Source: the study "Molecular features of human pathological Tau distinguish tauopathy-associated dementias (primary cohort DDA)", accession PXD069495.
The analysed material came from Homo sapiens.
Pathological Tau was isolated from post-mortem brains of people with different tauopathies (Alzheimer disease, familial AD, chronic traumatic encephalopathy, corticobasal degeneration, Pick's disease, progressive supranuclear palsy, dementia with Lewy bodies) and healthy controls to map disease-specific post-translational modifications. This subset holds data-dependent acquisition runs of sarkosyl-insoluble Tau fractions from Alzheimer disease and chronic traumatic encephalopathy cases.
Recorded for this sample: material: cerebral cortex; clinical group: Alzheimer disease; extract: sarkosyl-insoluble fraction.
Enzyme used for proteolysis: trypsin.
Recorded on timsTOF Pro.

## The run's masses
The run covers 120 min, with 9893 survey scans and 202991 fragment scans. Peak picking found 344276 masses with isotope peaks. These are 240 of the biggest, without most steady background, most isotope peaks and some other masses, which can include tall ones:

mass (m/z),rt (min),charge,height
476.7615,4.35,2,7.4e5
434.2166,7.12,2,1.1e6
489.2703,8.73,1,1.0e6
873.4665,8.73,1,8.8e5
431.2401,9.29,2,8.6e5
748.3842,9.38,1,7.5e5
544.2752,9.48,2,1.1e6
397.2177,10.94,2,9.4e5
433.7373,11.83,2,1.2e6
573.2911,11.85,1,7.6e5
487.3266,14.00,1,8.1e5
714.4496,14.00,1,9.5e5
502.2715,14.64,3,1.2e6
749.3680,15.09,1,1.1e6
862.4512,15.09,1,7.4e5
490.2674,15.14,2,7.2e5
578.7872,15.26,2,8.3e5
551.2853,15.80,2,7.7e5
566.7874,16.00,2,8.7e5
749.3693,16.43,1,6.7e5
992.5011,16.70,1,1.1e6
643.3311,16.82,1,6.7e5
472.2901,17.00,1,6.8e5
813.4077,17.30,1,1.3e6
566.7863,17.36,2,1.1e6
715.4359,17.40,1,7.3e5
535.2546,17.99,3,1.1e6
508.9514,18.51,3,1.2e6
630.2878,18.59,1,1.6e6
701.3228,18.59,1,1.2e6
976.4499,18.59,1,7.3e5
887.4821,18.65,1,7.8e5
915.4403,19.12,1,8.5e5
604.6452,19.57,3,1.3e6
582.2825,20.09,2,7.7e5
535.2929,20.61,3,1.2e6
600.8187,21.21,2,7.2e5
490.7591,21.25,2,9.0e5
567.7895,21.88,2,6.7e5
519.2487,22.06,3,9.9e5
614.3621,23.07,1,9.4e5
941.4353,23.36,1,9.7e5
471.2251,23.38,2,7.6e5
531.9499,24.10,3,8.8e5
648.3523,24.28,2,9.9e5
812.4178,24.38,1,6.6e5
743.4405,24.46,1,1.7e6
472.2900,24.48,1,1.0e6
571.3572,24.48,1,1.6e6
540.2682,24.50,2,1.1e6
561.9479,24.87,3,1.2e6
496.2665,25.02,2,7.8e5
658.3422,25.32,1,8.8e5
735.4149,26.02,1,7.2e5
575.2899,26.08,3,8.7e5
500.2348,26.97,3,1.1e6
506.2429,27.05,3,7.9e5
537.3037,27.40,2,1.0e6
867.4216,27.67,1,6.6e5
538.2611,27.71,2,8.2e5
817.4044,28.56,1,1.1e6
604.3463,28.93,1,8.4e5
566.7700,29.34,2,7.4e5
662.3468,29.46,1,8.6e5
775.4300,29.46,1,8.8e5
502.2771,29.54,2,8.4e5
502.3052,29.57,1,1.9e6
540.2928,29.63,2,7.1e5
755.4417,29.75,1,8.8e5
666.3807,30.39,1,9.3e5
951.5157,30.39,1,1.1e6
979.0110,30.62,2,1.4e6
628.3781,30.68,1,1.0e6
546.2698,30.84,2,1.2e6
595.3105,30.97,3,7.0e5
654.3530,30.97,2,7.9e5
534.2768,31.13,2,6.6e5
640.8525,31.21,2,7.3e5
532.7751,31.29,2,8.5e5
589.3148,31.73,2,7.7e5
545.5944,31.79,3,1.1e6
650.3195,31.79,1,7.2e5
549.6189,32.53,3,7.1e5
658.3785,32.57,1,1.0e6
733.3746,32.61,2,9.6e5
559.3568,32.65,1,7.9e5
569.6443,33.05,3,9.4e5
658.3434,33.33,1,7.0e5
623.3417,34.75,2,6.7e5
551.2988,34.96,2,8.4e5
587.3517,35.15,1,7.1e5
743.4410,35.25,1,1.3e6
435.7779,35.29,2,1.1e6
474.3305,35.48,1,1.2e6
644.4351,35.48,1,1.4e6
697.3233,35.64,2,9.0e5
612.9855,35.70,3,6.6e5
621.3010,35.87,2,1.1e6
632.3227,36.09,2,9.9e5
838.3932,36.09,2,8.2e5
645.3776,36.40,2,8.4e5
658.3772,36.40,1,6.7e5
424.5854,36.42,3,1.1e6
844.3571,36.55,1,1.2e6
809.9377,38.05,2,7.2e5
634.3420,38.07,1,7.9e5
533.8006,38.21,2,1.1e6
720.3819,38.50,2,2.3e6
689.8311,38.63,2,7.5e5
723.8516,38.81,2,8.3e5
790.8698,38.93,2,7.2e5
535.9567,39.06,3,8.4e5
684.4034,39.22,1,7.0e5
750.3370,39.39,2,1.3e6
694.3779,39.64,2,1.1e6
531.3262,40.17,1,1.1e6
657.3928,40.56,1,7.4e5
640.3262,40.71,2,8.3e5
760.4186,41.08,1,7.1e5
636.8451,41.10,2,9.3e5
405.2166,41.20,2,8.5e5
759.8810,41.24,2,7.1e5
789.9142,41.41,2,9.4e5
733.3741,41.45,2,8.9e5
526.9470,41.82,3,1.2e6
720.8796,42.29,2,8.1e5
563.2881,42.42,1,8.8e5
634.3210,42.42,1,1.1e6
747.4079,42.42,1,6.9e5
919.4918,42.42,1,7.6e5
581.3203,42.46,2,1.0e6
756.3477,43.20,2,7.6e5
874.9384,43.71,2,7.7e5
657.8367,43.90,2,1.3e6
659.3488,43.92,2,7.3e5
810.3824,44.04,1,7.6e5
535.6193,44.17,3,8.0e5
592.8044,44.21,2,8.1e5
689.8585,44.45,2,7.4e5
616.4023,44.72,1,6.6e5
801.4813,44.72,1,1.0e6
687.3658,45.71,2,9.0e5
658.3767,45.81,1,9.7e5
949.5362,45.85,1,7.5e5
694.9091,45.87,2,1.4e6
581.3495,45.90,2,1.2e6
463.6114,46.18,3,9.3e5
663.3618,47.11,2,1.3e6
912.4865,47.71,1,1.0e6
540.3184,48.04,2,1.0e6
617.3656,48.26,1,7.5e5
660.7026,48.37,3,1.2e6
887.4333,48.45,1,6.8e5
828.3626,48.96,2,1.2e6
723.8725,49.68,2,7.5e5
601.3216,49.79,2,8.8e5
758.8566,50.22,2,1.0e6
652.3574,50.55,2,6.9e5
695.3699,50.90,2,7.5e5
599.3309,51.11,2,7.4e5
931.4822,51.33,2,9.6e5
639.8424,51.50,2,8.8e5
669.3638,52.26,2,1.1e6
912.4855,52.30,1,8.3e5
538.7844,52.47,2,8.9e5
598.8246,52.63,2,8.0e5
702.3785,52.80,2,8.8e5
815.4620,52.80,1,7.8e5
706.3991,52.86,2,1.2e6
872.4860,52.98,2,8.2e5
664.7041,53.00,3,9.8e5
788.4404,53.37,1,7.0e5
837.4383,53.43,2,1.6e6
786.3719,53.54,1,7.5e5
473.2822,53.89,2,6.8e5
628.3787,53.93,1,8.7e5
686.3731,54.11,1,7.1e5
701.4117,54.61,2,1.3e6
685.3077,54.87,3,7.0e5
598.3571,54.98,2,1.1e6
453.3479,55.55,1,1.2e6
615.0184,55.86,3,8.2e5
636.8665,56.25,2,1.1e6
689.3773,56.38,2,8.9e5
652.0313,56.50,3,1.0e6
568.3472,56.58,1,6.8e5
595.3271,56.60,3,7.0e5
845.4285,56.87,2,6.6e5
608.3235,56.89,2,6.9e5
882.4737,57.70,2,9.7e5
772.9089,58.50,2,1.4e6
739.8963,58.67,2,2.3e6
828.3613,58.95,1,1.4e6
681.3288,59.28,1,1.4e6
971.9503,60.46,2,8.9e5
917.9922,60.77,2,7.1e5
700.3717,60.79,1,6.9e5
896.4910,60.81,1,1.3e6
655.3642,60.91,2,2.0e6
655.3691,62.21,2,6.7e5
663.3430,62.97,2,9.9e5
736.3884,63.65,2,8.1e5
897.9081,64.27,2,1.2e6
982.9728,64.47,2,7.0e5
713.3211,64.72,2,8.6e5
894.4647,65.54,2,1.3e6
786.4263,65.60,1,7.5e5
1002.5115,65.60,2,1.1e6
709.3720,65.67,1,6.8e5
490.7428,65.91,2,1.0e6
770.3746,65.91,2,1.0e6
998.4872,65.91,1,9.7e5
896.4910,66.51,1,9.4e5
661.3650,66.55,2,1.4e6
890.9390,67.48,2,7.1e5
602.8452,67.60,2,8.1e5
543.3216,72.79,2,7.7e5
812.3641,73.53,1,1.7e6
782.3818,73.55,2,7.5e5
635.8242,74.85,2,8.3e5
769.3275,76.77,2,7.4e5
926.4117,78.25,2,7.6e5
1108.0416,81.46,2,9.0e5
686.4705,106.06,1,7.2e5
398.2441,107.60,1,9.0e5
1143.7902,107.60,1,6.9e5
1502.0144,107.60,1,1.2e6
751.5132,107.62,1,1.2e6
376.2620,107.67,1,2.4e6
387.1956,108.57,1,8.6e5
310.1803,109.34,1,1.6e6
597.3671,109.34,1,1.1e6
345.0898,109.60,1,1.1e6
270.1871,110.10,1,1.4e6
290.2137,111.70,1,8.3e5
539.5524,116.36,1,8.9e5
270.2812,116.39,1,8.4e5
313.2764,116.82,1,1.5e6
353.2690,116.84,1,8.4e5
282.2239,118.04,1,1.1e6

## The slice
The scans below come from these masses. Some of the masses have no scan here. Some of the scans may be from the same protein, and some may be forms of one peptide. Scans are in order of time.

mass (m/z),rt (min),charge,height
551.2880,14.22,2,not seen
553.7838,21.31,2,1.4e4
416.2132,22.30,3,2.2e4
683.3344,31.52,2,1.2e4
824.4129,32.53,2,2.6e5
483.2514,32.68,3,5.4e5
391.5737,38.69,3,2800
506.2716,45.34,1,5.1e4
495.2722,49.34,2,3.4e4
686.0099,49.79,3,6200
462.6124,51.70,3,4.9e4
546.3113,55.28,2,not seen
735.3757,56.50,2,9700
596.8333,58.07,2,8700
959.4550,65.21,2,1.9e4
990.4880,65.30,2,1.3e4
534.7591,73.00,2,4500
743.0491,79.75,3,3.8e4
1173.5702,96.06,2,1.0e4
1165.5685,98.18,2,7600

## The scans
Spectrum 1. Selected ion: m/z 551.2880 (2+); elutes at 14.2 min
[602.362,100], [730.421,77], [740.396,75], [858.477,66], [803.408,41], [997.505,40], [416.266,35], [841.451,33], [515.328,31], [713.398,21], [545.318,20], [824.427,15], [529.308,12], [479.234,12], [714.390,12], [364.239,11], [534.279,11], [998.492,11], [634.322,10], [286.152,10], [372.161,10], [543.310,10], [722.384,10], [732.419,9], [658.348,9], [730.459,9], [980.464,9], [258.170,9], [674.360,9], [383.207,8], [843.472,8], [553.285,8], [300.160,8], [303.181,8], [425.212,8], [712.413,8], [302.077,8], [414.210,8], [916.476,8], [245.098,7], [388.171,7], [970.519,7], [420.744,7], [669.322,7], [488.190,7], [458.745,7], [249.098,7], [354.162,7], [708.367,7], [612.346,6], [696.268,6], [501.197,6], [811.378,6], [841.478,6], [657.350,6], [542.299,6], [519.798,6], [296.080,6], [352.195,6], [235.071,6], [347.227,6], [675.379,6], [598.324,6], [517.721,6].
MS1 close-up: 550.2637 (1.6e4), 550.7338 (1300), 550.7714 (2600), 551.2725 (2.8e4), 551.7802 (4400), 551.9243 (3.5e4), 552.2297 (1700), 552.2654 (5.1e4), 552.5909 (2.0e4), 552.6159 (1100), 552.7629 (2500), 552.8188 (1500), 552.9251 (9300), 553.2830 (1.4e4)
Assigned peaks: 303.181 y2 +QR, 416.266 y3 +L, 515.328 y4 +V, 258.170 y4²⁺, 602.362 y5 +S, 730.421 y6 +Q, 858.477 y7 +Q, 286.152 y2-NH3, 712.413 y6-H2O, 713.398 y6-NH3, 841.451 y7-NH3, 420.744 y7-H2O²⁺
Best hit: NEQQSVLQR
Match probability: 99%

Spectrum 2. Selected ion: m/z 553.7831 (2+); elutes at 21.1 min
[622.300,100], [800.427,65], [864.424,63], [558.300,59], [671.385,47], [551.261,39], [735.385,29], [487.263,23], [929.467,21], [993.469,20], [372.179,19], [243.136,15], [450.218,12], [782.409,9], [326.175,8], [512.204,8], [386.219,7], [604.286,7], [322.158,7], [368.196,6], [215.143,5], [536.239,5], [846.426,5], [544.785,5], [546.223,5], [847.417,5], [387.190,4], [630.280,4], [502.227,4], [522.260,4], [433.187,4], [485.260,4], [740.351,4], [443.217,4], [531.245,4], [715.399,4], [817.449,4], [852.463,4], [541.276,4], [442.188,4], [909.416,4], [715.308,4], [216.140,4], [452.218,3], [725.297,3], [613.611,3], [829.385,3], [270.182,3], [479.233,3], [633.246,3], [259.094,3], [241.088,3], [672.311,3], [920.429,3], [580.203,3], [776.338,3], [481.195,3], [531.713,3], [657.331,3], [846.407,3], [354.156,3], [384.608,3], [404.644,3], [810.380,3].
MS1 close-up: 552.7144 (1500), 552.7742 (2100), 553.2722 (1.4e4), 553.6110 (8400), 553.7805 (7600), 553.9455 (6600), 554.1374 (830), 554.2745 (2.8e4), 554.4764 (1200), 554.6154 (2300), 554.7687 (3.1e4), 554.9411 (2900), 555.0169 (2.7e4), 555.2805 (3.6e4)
Assigned peaks: 322.158 y2 +M[Oxidation]R, 450.218 y3 +Q, 551.261 y4 +T, 622.300 y5 +A, 735.385 y6 +I, 368.196 y6²⁺, 864.424 y7 +E, 993.469 y8 +E, 243.136 b2 +LE, 372.179 b3 +E, 485.260 b4 +I, 386.219 y3-CH4SO, 433.187 y3-NH3, 487.263 y4-CH4SO, 558.300 y5-CH4SO, 604.286 y5-H2O, 671.385 y6-CH4SO, 800.427 y7-CH4SO, 846.407 y7-H2O, 929.467 y8-CH4SO, 544.785 p-H2O²⁺, 259.094 int EE, 443.217 int EEIA
Best hit: LEEIATQM[Oxidation]R
Match probability: 99%

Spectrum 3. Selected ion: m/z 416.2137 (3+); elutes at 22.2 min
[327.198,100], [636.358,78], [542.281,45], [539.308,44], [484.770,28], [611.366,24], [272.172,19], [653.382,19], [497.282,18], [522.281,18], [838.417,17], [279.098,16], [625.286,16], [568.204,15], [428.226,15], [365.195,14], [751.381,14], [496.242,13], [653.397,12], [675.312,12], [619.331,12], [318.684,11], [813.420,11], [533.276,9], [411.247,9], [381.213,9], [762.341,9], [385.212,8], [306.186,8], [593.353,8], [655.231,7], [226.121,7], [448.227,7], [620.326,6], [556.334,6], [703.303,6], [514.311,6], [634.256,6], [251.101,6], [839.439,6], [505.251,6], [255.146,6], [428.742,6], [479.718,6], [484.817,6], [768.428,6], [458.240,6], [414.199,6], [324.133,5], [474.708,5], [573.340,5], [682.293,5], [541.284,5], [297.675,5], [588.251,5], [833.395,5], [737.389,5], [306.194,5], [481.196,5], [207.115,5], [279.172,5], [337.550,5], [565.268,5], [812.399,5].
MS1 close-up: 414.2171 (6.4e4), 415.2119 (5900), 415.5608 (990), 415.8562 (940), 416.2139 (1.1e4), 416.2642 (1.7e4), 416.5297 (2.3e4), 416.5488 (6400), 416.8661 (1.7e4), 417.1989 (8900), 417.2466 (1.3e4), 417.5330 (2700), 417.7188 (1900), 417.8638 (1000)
Assigned peaks: 556.334 y5, 839.439 y8 +APD, 542.281 y10²⁺ +ML, 762.341 b7, 539.308 y5-NH3, 751.381 y7-NH3, 533.276 y10-H2O²⁺
Best hit: YMLAPDAPGRR
Match probability: 60%
Could also be: YMLADPAPGRR (prob. 25%)
These differ by one swap of neighbours.

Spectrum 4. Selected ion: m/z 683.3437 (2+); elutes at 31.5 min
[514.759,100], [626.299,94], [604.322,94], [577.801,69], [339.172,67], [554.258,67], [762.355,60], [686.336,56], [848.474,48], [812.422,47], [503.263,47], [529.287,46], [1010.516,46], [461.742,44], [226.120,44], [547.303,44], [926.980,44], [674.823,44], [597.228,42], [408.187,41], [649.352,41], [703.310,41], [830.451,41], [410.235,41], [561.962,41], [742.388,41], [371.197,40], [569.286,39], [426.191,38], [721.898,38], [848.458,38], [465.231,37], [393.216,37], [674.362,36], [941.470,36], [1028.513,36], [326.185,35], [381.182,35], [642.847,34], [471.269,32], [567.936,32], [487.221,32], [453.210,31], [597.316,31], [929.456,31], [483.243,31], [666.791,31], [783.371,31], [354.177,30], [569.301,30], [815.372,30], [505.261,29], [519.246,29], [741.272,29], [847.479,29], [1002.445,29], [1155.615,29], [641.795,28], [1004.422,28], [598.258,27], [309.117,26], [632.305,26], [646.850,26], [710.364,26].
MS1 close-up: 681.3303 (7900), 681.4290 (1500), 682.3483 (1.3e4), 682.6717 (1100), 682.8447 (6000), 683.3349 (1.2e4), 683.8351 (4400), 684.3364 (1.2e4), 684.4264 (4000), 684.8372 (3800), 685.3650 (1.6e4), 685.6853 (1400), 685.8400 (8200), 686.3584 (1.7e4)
Assigned peaks: 547.303 y4, 604.322 y5 +G, 371.197 y6²⁺ +H, 812.422 y7 +A, 339.172 b3 +[Gln->pyro-Glu]-QVQ, 554.258 b5 +SQ, 762.355 b7 +AH, 505.261 y9-H2O²⁺, 569.286 y10-H2O²⁺, 408.187 b4-H2O, 674.823 p-NH3²⁺
Best hit: [Gln->pyro-Glu]-QVQSQAHGLQMR
Match probability: 99%

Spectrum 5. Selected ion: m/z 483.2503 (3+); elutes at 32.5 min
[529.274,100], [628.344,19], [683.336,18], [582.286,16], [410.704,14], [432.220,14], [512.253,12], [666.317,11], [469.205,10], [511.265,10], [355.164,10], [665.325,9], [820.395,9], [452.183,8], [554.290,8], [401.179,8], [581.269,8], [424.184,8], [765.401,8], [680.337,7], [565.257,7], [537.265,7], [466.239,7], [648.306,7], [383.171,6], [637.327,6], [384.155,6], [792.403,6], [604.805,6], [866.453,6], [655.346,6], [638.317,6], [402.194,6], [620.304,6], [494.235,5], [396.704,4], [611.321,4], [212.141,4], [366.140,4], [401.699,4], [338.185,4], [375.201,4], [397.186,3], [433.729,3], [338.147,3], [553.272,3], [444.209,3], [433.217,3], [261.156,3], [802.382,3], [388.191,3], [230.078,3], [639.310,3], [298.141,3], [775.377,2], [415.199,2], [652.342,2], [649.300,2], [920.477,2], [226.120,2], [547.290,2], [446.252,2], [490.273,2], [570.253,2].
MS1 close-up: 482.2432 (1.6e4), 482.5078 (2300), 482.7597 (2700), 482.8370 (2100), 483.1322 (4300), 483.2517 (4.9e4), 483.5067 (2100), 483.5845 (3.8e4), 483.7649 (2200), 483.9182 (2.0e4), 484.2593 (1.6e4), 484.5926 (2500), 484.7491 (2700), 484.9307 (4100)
Assigned peaks: 338.185 y2 +YR, 466.239 y3 +Q, 638.317 y5 +AT, 792.403 y7 +PG, 396.704 y7²⁺, 620.304 y5-H2O, 775.377 y7-NH3, 388.191 y7-NH3²⁺, 529.274 y10-H2O²⁺, 666.317 y12-NH3²⁺, 226.120 int PGA
Best hit: VSWSPVPGATQYR
Match probability: 90%

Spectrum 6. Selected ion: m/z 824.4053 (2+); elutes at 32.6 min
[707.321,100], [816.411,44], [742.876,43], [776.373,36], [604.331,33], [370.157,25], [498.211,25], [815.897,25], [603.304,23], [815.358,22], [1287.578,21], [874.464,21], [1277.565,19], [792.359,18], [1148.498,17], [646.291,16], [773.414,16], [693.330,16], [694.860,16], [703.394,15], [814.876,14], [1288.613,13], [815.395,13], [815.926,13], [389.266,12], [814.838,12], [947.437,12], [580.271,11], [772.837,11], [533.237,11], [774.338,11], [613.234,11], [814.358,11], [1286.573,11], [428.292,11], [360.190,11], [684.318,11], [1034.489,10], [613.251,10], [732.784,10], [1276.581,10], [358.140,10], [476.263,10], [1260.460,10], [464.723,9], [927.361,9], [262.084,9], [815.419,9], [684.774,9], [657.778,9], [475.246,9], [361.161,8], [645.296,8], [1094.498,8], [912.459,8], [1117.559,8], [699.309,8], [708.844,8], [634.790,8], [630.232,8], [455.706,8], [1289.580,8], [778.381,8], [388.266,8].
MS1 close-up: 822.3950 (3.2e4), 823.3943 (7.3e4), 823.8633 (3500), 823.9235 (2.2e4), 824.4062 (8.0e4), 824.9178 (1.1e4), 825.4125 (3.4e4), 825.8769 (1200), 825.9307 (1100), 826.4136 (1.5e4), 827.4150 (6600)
Assigned peaks: 475.246 y4, 603.304 y5 +Q, 773.414 y7 +AV, 874.464 y8 +T, 1117.559 y10 +N[Deamidated]Q, 1288.613 y12 +GN, 742.876 y14²⁺ +PV, 360.190 b3 +YPV, 646.291 b6 +GNN[Deamidated], 774.338 b7 +Q, 815.395 p-H2O²⁺, 815.897 p-NH3²⁺
Best hit: YPVGNN[Deamidated]QTAVQDNVK
Match probability: 50%
Could also be: YPVGNNQ[Deamidated]TAVQDNVK (prob. 40%); YPVGN[Deamidated]NQTAVQDNVK (prob. 5%)
Too few site-determining ions to place the modification firmly.

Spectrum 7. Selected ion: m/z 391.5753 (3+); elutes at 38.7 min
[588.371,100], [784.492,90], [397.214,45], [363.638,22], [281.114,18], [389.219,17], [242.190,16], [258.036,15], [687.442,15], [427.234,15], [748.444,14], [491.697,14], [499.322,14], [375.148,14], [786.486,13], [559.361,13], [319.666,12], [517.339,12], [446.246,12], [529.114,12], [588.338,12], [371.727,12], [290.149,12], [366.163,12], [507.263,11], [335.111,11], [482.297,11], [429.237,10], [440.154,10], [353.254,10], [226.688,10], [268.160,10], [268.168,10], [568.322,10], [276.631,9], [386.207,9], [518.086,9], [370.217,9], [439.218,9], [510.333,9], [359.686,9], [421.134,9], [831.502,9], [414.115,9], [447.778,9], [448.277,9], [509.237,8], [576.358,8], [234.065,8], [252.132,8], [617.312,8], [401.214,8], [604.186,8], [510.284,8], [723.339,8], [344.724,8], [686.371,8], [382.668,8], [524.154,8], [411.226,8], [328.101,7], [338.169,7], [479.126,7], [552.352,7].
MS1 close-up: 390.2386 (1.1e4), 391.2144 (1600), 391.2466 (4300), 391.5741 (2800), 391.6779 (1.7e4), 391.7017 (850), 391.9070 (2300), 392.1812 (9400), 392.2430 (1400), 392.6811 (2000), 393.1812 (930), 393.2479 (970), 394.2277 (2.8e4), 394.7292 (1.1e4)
Assigned peaks: 517.339 y4, 588.371 y5 +A, 687.442 y6 +V, 784.492 y7 +P, 389.219 b3 +IFQ, 499.322 y4-H2O, 447.778 y8-H2O²⁺, 568.322 b5-NH3, 268.168 int PVA, 448.277 y8-H2O²⁺ isotope
Best hit: IFQPVAELKK
Match probability: 70%

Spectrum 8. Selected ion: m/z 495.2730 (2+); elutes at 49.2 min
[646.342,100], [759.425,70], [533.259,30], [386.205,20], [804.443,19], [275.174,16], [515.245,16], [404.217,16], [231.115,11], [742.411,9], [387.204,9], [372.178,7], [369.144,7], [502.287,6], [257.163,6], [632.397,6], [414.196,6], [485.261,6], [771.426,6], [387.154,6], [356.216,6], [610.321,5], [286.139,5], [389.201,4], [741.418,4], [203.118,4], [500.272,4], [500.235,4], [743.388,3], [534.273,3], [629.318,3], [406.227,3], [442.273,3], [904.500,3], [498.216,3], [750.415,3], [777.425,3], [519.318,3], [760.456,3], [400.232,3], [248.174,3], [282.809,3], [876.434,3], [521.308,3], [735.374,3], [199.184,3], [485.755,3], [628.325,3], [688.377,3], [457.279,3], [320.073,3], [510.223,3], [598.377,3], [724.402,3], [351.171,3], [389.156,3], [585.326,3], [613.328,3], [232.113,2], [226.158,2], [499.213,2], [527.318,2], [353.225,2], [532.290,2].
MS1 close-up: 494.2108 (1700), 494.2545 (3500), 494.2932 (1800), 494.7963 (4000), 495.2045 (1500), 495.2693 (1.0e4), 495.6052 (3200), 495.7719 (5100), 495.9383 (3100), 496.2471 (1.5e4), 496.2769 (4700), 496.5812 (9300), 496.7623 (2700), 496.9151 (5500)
Assigned peaks: 275.174 y2 +QK, 404.217 y3 +E, 533.259 y4 +E, 646.342 y5 +L, 257.163 b2 +KQ, 457.279 b4 +SL, 386.205 y3-H2O, 515.245 y4-H2O, 629.318 y5-NH3, 369.144 int EEQ-H2O, 372.178 int LEE, 387.154 int EEQ, 500.235 int LEEQ
Best hit: KQSLEEQK
Match probability: 90%

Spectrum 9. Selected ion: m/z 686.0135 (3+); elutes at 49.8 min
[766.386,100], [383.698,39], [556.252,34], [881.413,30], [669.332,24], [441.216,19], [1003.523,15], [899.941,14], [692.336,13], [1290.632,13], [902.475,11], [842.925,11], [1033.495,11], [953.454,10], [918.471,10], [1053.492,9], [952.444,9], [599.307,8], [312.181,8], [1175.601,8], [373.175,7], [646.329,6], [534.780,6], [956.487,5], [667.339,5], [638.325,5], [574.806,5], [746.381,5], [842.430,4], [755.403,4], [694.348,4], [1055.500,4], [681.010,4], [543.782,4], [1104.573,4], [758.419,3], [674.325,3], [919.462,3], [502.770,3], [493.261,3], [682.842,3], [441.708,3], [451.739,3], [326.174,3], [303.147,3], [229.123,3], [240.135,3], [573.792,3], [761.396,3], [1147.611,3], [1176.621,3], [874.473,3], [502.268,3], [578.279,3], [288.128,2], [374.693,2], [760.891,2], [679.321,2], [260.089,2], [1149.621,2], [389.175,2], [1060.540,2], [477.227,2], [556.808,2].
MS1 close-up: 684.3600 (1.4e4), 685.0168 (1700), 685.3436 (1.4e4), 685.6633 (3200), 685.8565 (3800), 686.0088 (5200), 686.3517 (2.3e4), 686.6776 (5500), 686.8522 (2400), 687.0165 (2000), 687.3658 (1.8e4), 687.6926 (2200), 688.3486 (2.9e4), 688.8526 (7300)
Assigned peaks: 312.181 y2 +HR, 441.216 y3 +E, 556.252 y4 +D, 669.332 y5 +I, 766.386 y6 +P, 383.698 y6²⁺, 881.413 y7 +D, 952.444 y8 +A, 1053.492 y9 +T, 682.842 y12²⁺ +PLT, 760.891 y13²⁺ +R, 842.430 y14²⁺ +Y, 899.941 y15²⁺ +D, 956.487 y16²⁺ +L, 373.175 b4, 692.336 b6 +YR, 902.475 b8 +PL, 451.739 b8²⁺, 1003.523 b9 +T, 502.268 b9²⁺, 1104.573 b10 +T, 1175.601 b11 +A, 1290.632 b12 +D, 694.348 b13²⁺ +P, 374.693 y6-H2O²⁺, 240.135 b3-H2O, 674.325 b6-H2O, 493.261 b9-H2O²⁺, 543.782 b10-H2O²⁺, 1147.611 a11, 326.174 int DPI, 599.307 int PLTTAD, 502.770 b9²⁺ isotope, 761.396 y13²⁺ isotope, 953.454 y8 isotope
Best hit: GSLDYRPLTTADPIDEHR
Match probability: 99%

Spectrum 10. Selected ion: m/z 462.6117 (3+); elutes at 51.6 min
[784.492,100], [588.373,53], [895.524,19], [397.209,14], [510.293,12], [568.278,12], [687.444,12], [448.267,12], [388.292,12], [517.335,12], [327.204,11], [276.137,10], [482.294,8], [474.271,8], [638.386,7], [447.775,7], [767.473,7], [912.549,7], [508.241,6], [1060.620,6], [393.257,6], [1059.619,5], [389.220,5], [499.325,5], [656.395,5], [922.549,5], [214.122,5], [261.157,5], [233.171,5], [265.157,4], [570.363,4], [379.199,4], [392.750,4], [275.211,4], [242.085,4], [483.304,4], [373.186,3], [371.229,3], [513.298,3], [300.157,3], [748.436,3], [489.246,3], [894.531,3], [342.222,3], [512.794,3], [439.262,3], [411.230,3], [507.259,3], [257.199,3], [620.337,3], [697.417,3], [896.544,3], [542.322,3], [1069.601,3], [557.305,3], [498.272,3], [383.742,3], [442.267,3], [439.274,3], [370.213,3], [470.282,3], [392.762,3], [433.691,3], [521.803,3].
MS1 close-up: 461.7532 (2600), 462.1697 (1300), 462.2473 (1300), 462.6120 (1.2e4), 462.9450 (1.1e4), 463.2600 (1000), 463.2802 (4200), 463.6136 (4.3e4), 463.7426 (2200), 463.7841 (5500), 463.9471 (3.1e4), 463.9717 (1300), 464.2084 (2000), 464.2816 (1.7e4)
Assigned peaks: 275.211 y2 +KK, 388.292 y3 +L, 517.335 y4 +E, 588.373 y5 +A, 687.444 y6 +V, 784.492 y7 +P, 392.750 y7²⁺, 912.549 y8 +Q, 1059.619 y9 +F, 214.122 b2 +NV, 327.204 b3 +I, 474.271 b4 +F, 257.199 y2-H2O, 499.325 y4-H2O, 570.363 y5-H2O, 767.473 y7-NH3, 383.742 y7-H2O²⁺, 894.531 y8-H2O, 895.524 y8-NH3, 447.775 y8-H2O²⁺, 448.267 y8-NH3²⁺, 521.803 y9-NH3²⁺, 276.137 int FQ, 300.157 int VAE, 371.229 int ELK, 373.186 int FQP, 389.220 int IFQ, 397.209 int PVAE, 442.267 int AELK, 510.293 int PVAEL, 638.386 int PVAELK, 1060.620 y9 isotope
Best hit: NVIFQPVAELKK
Match probability: 99%

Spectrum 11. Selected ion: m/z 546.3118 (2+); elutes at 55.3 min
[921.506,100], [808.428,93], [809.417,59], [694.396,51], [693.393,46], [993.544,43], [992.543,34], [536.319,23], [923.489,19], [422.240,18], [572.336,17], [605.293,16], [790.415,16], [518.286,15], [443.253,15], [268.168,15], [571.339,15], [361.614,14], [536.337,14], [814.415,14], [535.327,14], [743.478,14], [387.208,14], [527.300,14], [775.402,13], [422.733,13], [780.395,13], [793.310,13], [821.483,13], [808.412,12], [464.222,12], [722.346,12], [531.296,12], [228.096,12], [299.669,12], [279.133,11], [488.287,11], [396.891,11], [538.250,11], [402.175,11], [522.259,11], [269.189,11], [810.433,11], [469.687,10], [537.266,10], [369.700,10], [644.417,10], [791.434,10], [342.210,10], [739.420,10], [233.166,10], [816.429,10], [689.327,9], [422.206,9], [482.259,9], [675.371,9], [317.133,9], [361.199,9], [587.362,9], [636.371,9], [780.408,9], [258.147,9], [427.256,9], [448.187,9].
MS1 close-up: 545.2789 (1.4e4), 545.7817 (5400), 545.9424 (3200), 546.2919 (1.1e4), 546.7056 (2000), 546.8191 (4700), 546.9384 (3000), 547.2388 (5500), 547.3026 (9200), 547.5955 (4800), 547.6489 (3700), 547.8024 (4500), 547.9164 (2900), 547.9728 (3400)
Assigned peaks: 422.240 y3 +FQK, 535.327 y4 +L, 636.371 y5 +T, 693.393 y6 +G, 808.412 y7 +D, 921.506 y8 +L, 992.543 y9 +A, 258.147 y2-NH3, 790.415 y7-H2O
Best hit: VALDGTLFQK
Match probability: 99%

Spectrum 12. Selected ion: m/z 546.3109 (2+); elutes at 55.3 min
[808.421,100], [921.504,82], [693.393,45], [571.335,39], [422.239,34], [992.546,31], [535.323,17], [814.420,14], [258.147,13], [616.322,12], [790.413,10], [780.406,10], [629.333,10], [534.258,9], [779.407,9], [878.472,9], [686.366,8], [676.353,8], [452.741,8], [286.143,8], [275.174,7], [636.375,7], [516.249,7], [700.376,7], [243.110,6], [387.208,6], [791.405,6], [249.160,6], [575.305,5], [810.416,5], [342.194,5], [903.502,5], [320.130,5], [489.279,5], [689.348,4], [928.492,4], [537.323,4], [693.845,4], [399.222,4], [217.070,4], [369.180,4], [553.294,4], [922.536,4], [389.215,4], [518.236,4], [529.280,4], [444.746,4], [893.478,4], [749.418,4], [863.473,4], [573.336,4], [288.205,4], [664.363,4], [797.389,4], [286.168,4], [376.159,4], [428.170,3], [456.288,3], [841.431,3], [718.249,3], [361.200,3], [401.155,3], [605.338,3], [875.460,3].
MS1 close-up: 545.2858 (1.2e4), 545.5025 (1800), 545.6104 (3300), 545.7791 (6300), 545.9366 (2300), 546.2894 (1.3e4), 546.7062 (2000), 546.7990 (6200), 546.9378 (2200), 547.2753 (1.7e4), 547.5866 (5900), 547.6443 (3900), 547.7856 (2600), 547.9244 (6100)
The same precursor as scan 11 and at about the same time. The peaks in common include that scan's y3, y4, y5, y6, y7, y8 and y9.
Assigned peaks: 275.174 y2 +QK, 422.239 y3 +F, 535.323 y4 +L, 636.375 y5 +T, 693.393 y6 +G, 808.421 y7 +D, 921.504 y8 +L, 992.546 y9 +A, 399.222 b4, 258.147 y2-NH3, 790.413 y7-H2O, 903.502 y8-H2O, 452.741 y8-NH3²⁺, 389.215 int LFQ
Best hit: VALDGTLFQK
Match probability: 99%

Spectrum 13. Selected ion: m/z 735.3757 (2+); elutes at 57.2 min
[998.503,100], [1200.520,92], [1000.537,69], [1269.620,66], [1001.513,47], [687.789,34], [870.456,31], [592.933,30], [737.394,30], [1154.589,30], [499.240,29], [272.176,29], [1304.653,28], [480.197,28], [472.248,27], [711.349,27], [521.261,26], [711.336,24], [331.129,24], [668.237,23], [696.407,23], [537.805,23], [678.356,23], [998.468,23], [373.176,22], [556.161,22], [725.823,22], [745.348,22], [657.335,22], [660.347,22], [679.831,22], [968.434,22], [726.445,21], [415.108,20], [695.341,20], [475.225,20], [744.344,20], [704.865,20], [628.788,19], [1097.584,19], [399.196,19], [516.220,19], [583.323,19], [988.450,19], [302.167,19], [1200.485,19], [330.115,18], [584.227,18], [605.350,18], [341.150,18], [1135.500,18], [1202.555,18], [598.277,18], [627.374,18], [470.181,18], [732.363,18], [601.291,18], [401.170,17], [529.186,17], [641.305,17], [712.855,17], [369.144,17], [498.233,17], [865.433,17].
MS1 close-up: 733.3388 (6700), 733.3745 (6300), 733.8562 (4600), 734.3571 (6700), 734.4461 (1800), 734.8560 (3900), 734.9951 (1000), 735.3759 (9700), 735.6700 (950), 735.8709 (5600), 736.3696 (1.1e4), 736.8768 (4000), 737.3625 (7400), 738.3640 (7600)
Assigned peaks: 605.350 y5, 998.503 y8 +ETY, 1097.584 y9 +V, 1154.589 y10 +G, 1269.620 y11 +D, 373.176 b4, 472.248 b5 +V, 601.291 b6 +E
Best hit: TVDGVETYMVVTR
Match probability: 99%

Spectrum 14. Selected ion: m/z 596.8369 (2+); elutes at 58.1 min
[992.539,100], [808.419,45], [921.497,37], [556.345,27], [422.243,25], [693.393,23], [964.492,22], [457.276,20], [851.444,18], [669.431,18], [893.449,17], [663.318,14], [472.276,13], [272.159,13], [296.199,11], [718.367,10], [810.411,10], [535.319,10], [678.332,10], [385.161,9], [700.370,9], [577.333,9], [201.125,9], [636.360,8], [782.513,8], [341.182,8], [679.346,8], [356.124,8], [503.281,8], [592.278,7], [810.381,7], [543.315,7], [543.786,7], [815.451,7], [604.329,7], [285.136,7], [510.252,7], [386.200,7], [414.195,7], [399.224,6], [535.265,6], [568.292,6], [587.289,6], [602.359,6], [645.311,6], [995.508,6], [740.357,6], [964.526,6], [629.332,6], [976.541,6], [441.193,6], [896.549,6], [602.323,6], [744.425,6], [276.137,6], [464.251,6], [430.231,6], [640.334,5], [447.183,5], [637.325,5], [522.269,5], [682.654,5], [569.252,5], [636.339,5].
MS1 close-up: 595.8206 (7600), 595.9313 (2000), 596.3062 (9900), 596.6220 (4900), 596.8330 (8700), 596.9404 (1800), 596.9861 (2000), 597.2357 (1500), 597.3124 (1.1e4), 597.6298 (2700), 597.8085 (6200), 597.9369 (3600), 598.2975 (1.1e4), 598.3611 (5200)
Against scan 11, the neutral mass is about 101.05 Da heavier. Shared peaks include scan 11's y3, y4, y5, y6, y7, y8 and y9.
Assigned peaks: 422.243 y3 +FQK, 535.319 y4 +L, 636.360 y5 +T, 693.393 y6 +G, 808.419 y7 +D, 921.497 y8 +L, 992.539 y9 +A, 201.125 b2 +TV, 272.159 b3 +A, 640.334 b7-H2O, 399.224 int VALD
Best hit: TVALDGTLFQK
Match probability: 99%

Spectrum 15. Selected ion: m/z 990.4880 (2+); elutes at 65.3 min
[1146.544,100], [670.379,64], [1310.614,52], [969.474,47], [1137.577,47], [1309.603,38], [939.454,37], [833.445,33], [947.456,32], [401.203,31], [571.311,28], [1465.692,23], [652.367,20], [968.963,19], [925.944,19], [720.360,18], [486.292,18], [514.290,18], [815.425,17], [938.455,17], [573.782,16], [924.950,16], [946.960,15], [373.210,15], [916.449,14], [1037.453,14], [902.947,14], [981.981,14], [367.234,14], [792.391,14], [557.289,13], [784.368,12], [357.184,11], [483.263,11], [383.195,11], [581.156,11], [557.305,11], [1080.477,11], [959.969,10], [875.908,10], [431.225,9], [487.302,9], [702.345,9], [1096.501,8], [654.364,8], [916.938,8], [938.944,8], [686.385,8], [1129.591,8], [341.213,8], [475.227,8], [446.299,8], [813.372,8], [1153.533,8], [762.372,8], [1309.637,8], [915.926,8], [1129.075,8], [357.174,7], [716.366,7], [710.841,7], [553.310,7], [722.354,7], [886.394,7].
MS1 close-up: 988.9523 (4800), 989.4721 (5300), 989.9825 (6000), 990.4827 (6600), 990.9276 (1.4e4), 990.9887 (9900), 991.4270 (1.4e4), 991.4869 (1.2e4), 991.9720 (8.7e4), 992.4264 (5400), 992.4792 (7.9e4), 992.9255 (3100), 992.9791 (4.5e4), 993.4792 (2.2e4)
Assigned peaks: 446.299 y4, 792.391 y7 +GDC[Propionamide], 1146.544 y10 +PEQ, 573.782 y10²⁺, 1309.603 y11 +Y, 1465.692 y13 +GV, 401.203 b4, 514.290 b5 +I, 571.311 b6 +G, 670.379 b7 +V, 833.445 b8 +Y, 383.195 b4-H2O, 652.367 b7-H2O, 815.425 b8-H2O, 373.210 a4, 486.292 a5, 1310.614 y11 isotope
Best hit: AESLIGVYPEQGDC[Propionamide]VISK via the M+1 peak
Match probability: 90%

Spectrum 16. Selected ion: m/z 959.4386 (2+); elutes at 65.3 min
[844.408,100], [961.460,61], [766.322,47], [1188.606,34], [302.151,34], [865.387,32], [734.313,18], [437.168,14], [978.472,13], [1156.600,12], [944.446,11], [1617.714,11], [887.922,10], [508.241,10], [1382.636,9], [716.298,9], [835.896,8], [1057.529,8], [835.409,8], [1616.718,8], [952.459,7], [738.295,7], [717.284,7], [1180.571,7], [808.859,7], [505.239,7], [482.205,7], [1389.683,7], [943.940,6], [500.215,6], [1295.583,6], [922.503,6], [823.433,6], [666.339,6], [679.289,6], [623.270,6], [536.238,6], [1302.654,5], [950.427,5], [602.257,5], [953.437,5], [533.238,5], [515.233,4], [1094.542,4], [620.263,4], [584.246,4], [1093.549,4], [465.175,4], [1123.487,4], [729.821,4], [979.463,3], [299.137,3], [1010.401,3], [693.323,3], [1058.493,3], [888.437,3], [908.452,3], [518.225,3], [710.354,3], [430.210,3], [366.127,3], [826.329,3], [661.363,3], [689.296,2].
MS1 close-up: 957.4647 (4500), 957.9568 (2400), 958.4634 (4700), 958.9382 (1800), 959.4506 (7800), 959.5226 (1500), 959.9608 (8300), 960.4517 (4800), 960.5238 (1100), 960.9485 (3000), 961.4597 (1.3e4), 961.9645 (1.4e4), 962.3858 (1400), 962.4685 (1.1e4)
Assigned peaks: 302.151 y2 +PW, 430.210 y3 +Q, 666.339 y5 +HV, 908.452 y7 +LE, 1093.549 y9 +GQ, 1180.571 y10 +S, 1295.583 y11 +D, 1382.636 y12 +S, 437.168 b4, 536.238 b5 +V, 623.270 b6 +S, 738.295 b7 +D, 1010.401 b10 +SGQ, 1123.487 b11 +L, 1616.718 b15, 808.859 b15²⁺, 518.225 b5-H2O, 508.241 a5, 950.427 p-H2O²⁺, 1617.714 b15 isotope
Best hit: ASYDVSDSGQLEHVQPW
Match probability: 99%

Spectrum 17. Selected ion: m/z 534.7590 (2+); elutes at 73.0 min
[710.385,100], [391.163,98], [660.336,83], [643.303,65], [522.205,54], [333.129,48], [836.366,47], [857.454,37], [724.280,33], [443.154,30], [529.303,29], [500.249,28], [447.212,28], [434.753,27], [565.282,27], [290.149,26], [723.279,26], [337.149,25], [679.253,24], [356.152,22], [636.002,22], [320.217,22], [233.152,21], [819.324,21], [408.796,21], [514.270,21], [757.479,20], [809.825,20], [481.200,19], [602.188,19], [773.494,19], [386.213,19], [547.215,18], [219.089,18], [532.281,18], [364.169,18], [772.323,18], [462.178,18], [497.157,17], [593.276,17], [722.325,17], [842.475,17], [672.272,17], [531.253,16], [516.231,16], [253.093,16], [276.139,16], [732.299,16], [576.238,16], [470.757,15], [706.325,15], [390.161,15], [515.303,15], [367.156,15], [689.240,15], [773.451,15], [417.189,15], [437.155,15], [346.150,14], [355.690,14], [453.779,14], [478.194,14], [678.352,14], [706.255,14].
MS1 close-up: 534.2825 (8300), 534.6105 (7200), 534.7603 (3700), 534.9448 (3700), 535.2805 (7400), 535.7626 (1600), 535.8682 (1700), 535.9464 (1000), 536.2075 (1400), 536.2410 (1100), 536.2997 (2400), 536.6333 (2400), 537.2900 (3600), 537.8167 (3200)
Assigned peaks: 233.152 y2 +LT, 678.352 y6, 391.163 b3 +NEF, 522.205 b4 +M, 723.279 b6 +SN, 836.366 b7 +I, 529.303 y5-H2O, 660.336 y6-H2O, 706.255 b6-NH3
Best hit: NEFMSNILT
Match probability: 95%

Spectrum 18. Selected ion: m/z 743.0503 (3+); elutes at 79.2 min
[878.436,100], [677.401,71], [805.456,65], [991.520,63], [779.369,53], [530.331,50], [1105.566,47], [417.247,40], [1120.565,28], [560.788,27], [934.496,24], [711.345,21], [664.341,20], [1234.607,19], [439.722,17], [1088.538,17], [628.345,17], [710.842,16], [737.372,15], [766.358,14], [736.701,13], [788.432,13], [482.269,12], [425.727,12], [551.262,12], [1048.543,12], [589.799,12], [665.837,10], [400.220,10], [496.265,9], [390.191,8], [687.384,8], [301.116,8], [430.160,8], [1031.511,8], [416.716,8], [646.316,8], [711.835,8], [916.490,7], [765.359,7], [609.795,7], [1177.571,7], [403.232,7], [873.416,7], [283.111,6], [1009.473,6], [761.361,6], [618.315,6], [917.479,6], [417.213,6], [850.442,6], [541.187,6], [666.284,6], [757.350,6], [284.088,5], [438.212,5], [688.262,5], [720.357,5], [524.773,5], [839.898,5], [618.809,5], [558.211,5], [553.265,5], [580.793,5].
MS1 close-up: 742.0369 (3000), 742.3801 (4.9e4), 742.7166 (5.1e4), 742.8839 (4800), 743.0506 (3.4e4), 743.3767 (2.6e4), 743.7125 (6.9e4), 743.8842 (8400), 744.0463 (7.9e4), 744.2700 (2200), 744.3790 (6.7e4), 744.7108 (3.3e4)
Assigned peaks: 878.436 y9, 439.722 y9²⁺, 991.520 y10 +I, 496.265 y10²⁺, 1105.566 y11 +N, 1234.607 y12 +E, 666.284 b5, 779.369 b6 +I, 390.191 b6²⁺, 1088.538 y11-NH3, 665.837 y13-NH3²⁺, 761.361 b6-H2O, 553.265 b9-NH3²⁺, 609.795 b10-H2O²⁺, 551.262 int WNHI
Best hit: IDWNHITLENISSGSSLNVK
Match probability: 60%

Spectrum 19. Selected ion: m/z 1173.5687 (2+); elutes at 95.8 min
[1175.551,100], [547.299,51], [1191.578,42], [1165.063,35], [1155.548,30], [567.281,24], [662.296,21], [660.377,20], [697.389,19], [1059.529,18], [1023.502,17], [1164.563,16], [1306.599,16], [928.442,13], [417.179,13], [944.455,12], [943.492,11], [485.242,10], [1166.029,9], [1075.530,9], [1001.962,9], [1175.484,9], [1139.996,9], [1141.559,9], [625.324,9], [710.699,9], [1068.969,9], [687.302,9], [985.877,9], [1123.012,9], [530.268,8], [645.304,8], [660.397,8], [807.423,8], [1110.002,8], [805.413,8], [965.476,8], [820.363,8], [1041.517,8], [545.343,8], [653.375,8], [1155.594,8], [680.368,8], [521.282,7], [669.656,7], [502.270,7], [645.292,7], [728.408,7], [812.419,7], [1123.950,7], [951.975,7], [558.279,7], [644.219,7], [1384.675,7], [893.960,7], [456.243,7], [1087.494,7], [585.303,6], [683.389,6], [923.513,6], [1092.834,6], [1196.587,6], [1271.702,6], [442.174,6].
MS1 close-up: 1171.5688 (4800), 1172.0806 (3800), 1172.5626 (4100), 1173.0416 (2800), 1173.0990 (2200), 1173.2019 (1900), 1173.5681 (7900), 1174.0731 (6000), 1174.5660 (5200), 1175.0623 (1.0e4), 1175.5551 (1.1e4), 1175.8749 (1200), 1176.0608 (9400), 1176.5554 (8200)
Assigned peaks: 547.299 y5, 660.377 y6 +L, 807.423 y7 +M[Oxidation], 965.476 y9 +SA, 1191.578 y11 +PE, 1306.599 y12 +D, 485.242 b4, 697.389 b6 +VL, 812.419 b7 +D, 1155.548 b10 +DLD, 530.268 y5-NH3, 645.292 y12-NH3²⁺, 567.281 b5-NH3, 680.368 b6-NH3, 1023.502 b9-NH3, 1141.559 p-CH4SO²⁺, 1164.563 p-H2O²⁺, 1165.063 p-NH3²⁺, 456.243 int LENV
Best hit: QLENVLDDLDPESAM[Oxidation]LPAGFR
Match probability: 90%

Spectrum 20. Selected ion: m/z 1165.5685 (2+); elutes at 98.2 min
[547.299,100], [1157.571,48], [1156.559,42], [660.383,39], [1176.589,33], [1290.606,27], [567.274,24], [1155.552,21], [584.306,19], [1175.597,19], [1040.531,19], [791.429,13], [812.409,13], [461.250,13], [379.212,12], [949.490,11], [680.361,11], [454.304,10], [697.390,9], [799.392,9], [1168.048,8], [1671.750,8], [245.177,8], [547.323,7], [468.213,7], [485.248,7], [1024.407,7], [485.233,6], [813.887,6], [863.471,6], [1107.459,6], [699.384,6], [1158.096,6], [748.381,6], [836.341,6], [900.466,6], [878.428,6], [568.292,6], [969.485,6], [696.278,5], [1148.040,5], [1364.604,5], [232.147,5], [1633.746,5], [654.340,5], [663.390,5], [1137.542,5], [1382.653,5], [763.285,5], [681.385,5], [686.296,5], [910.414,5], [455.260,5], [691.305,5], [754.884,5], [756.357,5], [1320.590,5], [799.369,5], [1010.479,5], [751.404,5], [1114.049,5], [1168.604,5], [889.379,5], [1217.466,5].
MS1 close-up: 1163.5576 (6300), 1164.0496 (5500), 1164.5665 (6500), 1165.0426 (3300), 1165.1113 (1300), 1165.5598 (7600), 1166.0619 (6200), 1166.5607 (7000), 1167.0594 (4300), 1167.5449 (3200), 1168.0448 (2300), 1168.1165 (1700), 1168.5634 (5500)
Against scan 19, this peptide measures about 16.00 Da lighter. Recurring here: scan 19's b4, b6, b7, b10, y5 and y6. Shifted by that mass: that scan's y7 to 791.429, y9 to 949.490, y11 to 1175.597, y12 to 1290.606.
Assigned peaks: 379.212 y3 +GFR, 547.299 y5 +PA, 660.383 y6 +L, 791.429 y7 +M, 949.490 y9 +SA, 1175.597 y11 +PE, 1290.606 y12 +D, 1633.746 y15 +DDL, 485.233 b4, 584.306 b5 +V, 697.390 b6 +L, 812.409 b7 +D, 1040.531 b9 +DL, 1155.552 b10 +D, 1157.571 y11-H2O, 468.213 b4-NH3, 567.274 b5-NH3, 680.361 b6-NH3, 910.414 b8-NH3, 1137.542 b10-H2O, 1364.604 b12-NH3, 1156.559 p-H2O²⁺
Best hit: QLENVLDDLDPESAMLPAGFR
Match probability: 99%

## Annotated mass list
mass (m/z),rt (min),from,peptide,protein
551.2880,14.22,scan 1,NEQQSVLQR,SMC1A
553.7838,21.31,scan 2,LEEIATQM[Oxidation]R,PFKP
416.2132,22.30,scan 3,YMLAPDAPGRR (uncertain),"COL7A1, if the peptide is right"
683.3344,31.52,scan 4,[Gln->pyro-Glu]-QVQSQAHGLQMR,SMC1A
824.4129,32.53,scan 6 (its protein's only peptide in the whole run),YPVGNN[Deamidated]QTAVQDNVK (site uncertain),AQP1 (rests on one peptide)
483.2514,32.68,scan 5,VSWSPVPGATQYR,COL7A1
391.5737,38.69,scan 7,IFQPVAELKK (uncertain),"PFKP, if the peptide is right"
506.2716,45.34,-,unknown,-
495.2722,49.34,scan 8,KQSLEEQK,SMC1A
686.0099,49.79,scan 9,GSLDYRPLTTADPIDEHR,KIF2A
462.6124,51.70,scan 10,NVIFQPVAELKK,PFKP
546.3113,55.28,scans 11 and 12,VALDGTLFQK,SMC1A
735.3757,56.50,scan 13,TVDGVETYMVVTR,PIP4K2B
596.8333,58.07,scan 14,TVALDGTLFQK,SMC1A
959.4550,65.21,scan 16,ASYDVSDSGQLEHVQPW,PFKP
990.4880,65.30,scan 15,AESLIGVYPEQGDC[Propionamide]VISK via the M+1 peak,SMC1A
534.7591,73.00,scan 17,NEFMSNILT,PIP4K2B
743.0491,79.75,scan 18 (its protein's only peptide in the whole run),IDWNHITLENISSGSSLNVK (uncertain),"CRB1, if the peptide is right (rests on one peptide)"
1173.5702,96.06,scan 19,QLENVLDDLDPESAM[Oxidation]LPAGFR,TMOD2
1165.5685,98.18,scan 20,QLENVLDDLDPESAMLPAGFR,TMOD2

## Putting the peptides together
- Scans 1, 4, 8, 11, 12, 14 and 15: 6 peptides of Structural maintenance of chromosomes protein 1A (SMC1A, Q14683). These scans cover residues 446-453, 638-648, 700-711, 1011-1019 and 1197-1214 of its 1233 residues.
- Scans 2, 10 and 16: 3 peptides of ATP-dependent 6-phosphofructokinase, platelet type (PFKP, Q01813). These scans cover residues 488-496, 726-737 and 766-782 of its 784 residues. Scan 7 may belong here too.
- Scans 13 and 17: 2 peptides of Phosphatidylinositol 5-phosphate 4-kinase type-2 beta (PIP4K2B, P78356). These scans cover residues 190-202 and 408-416 of its 416 residues.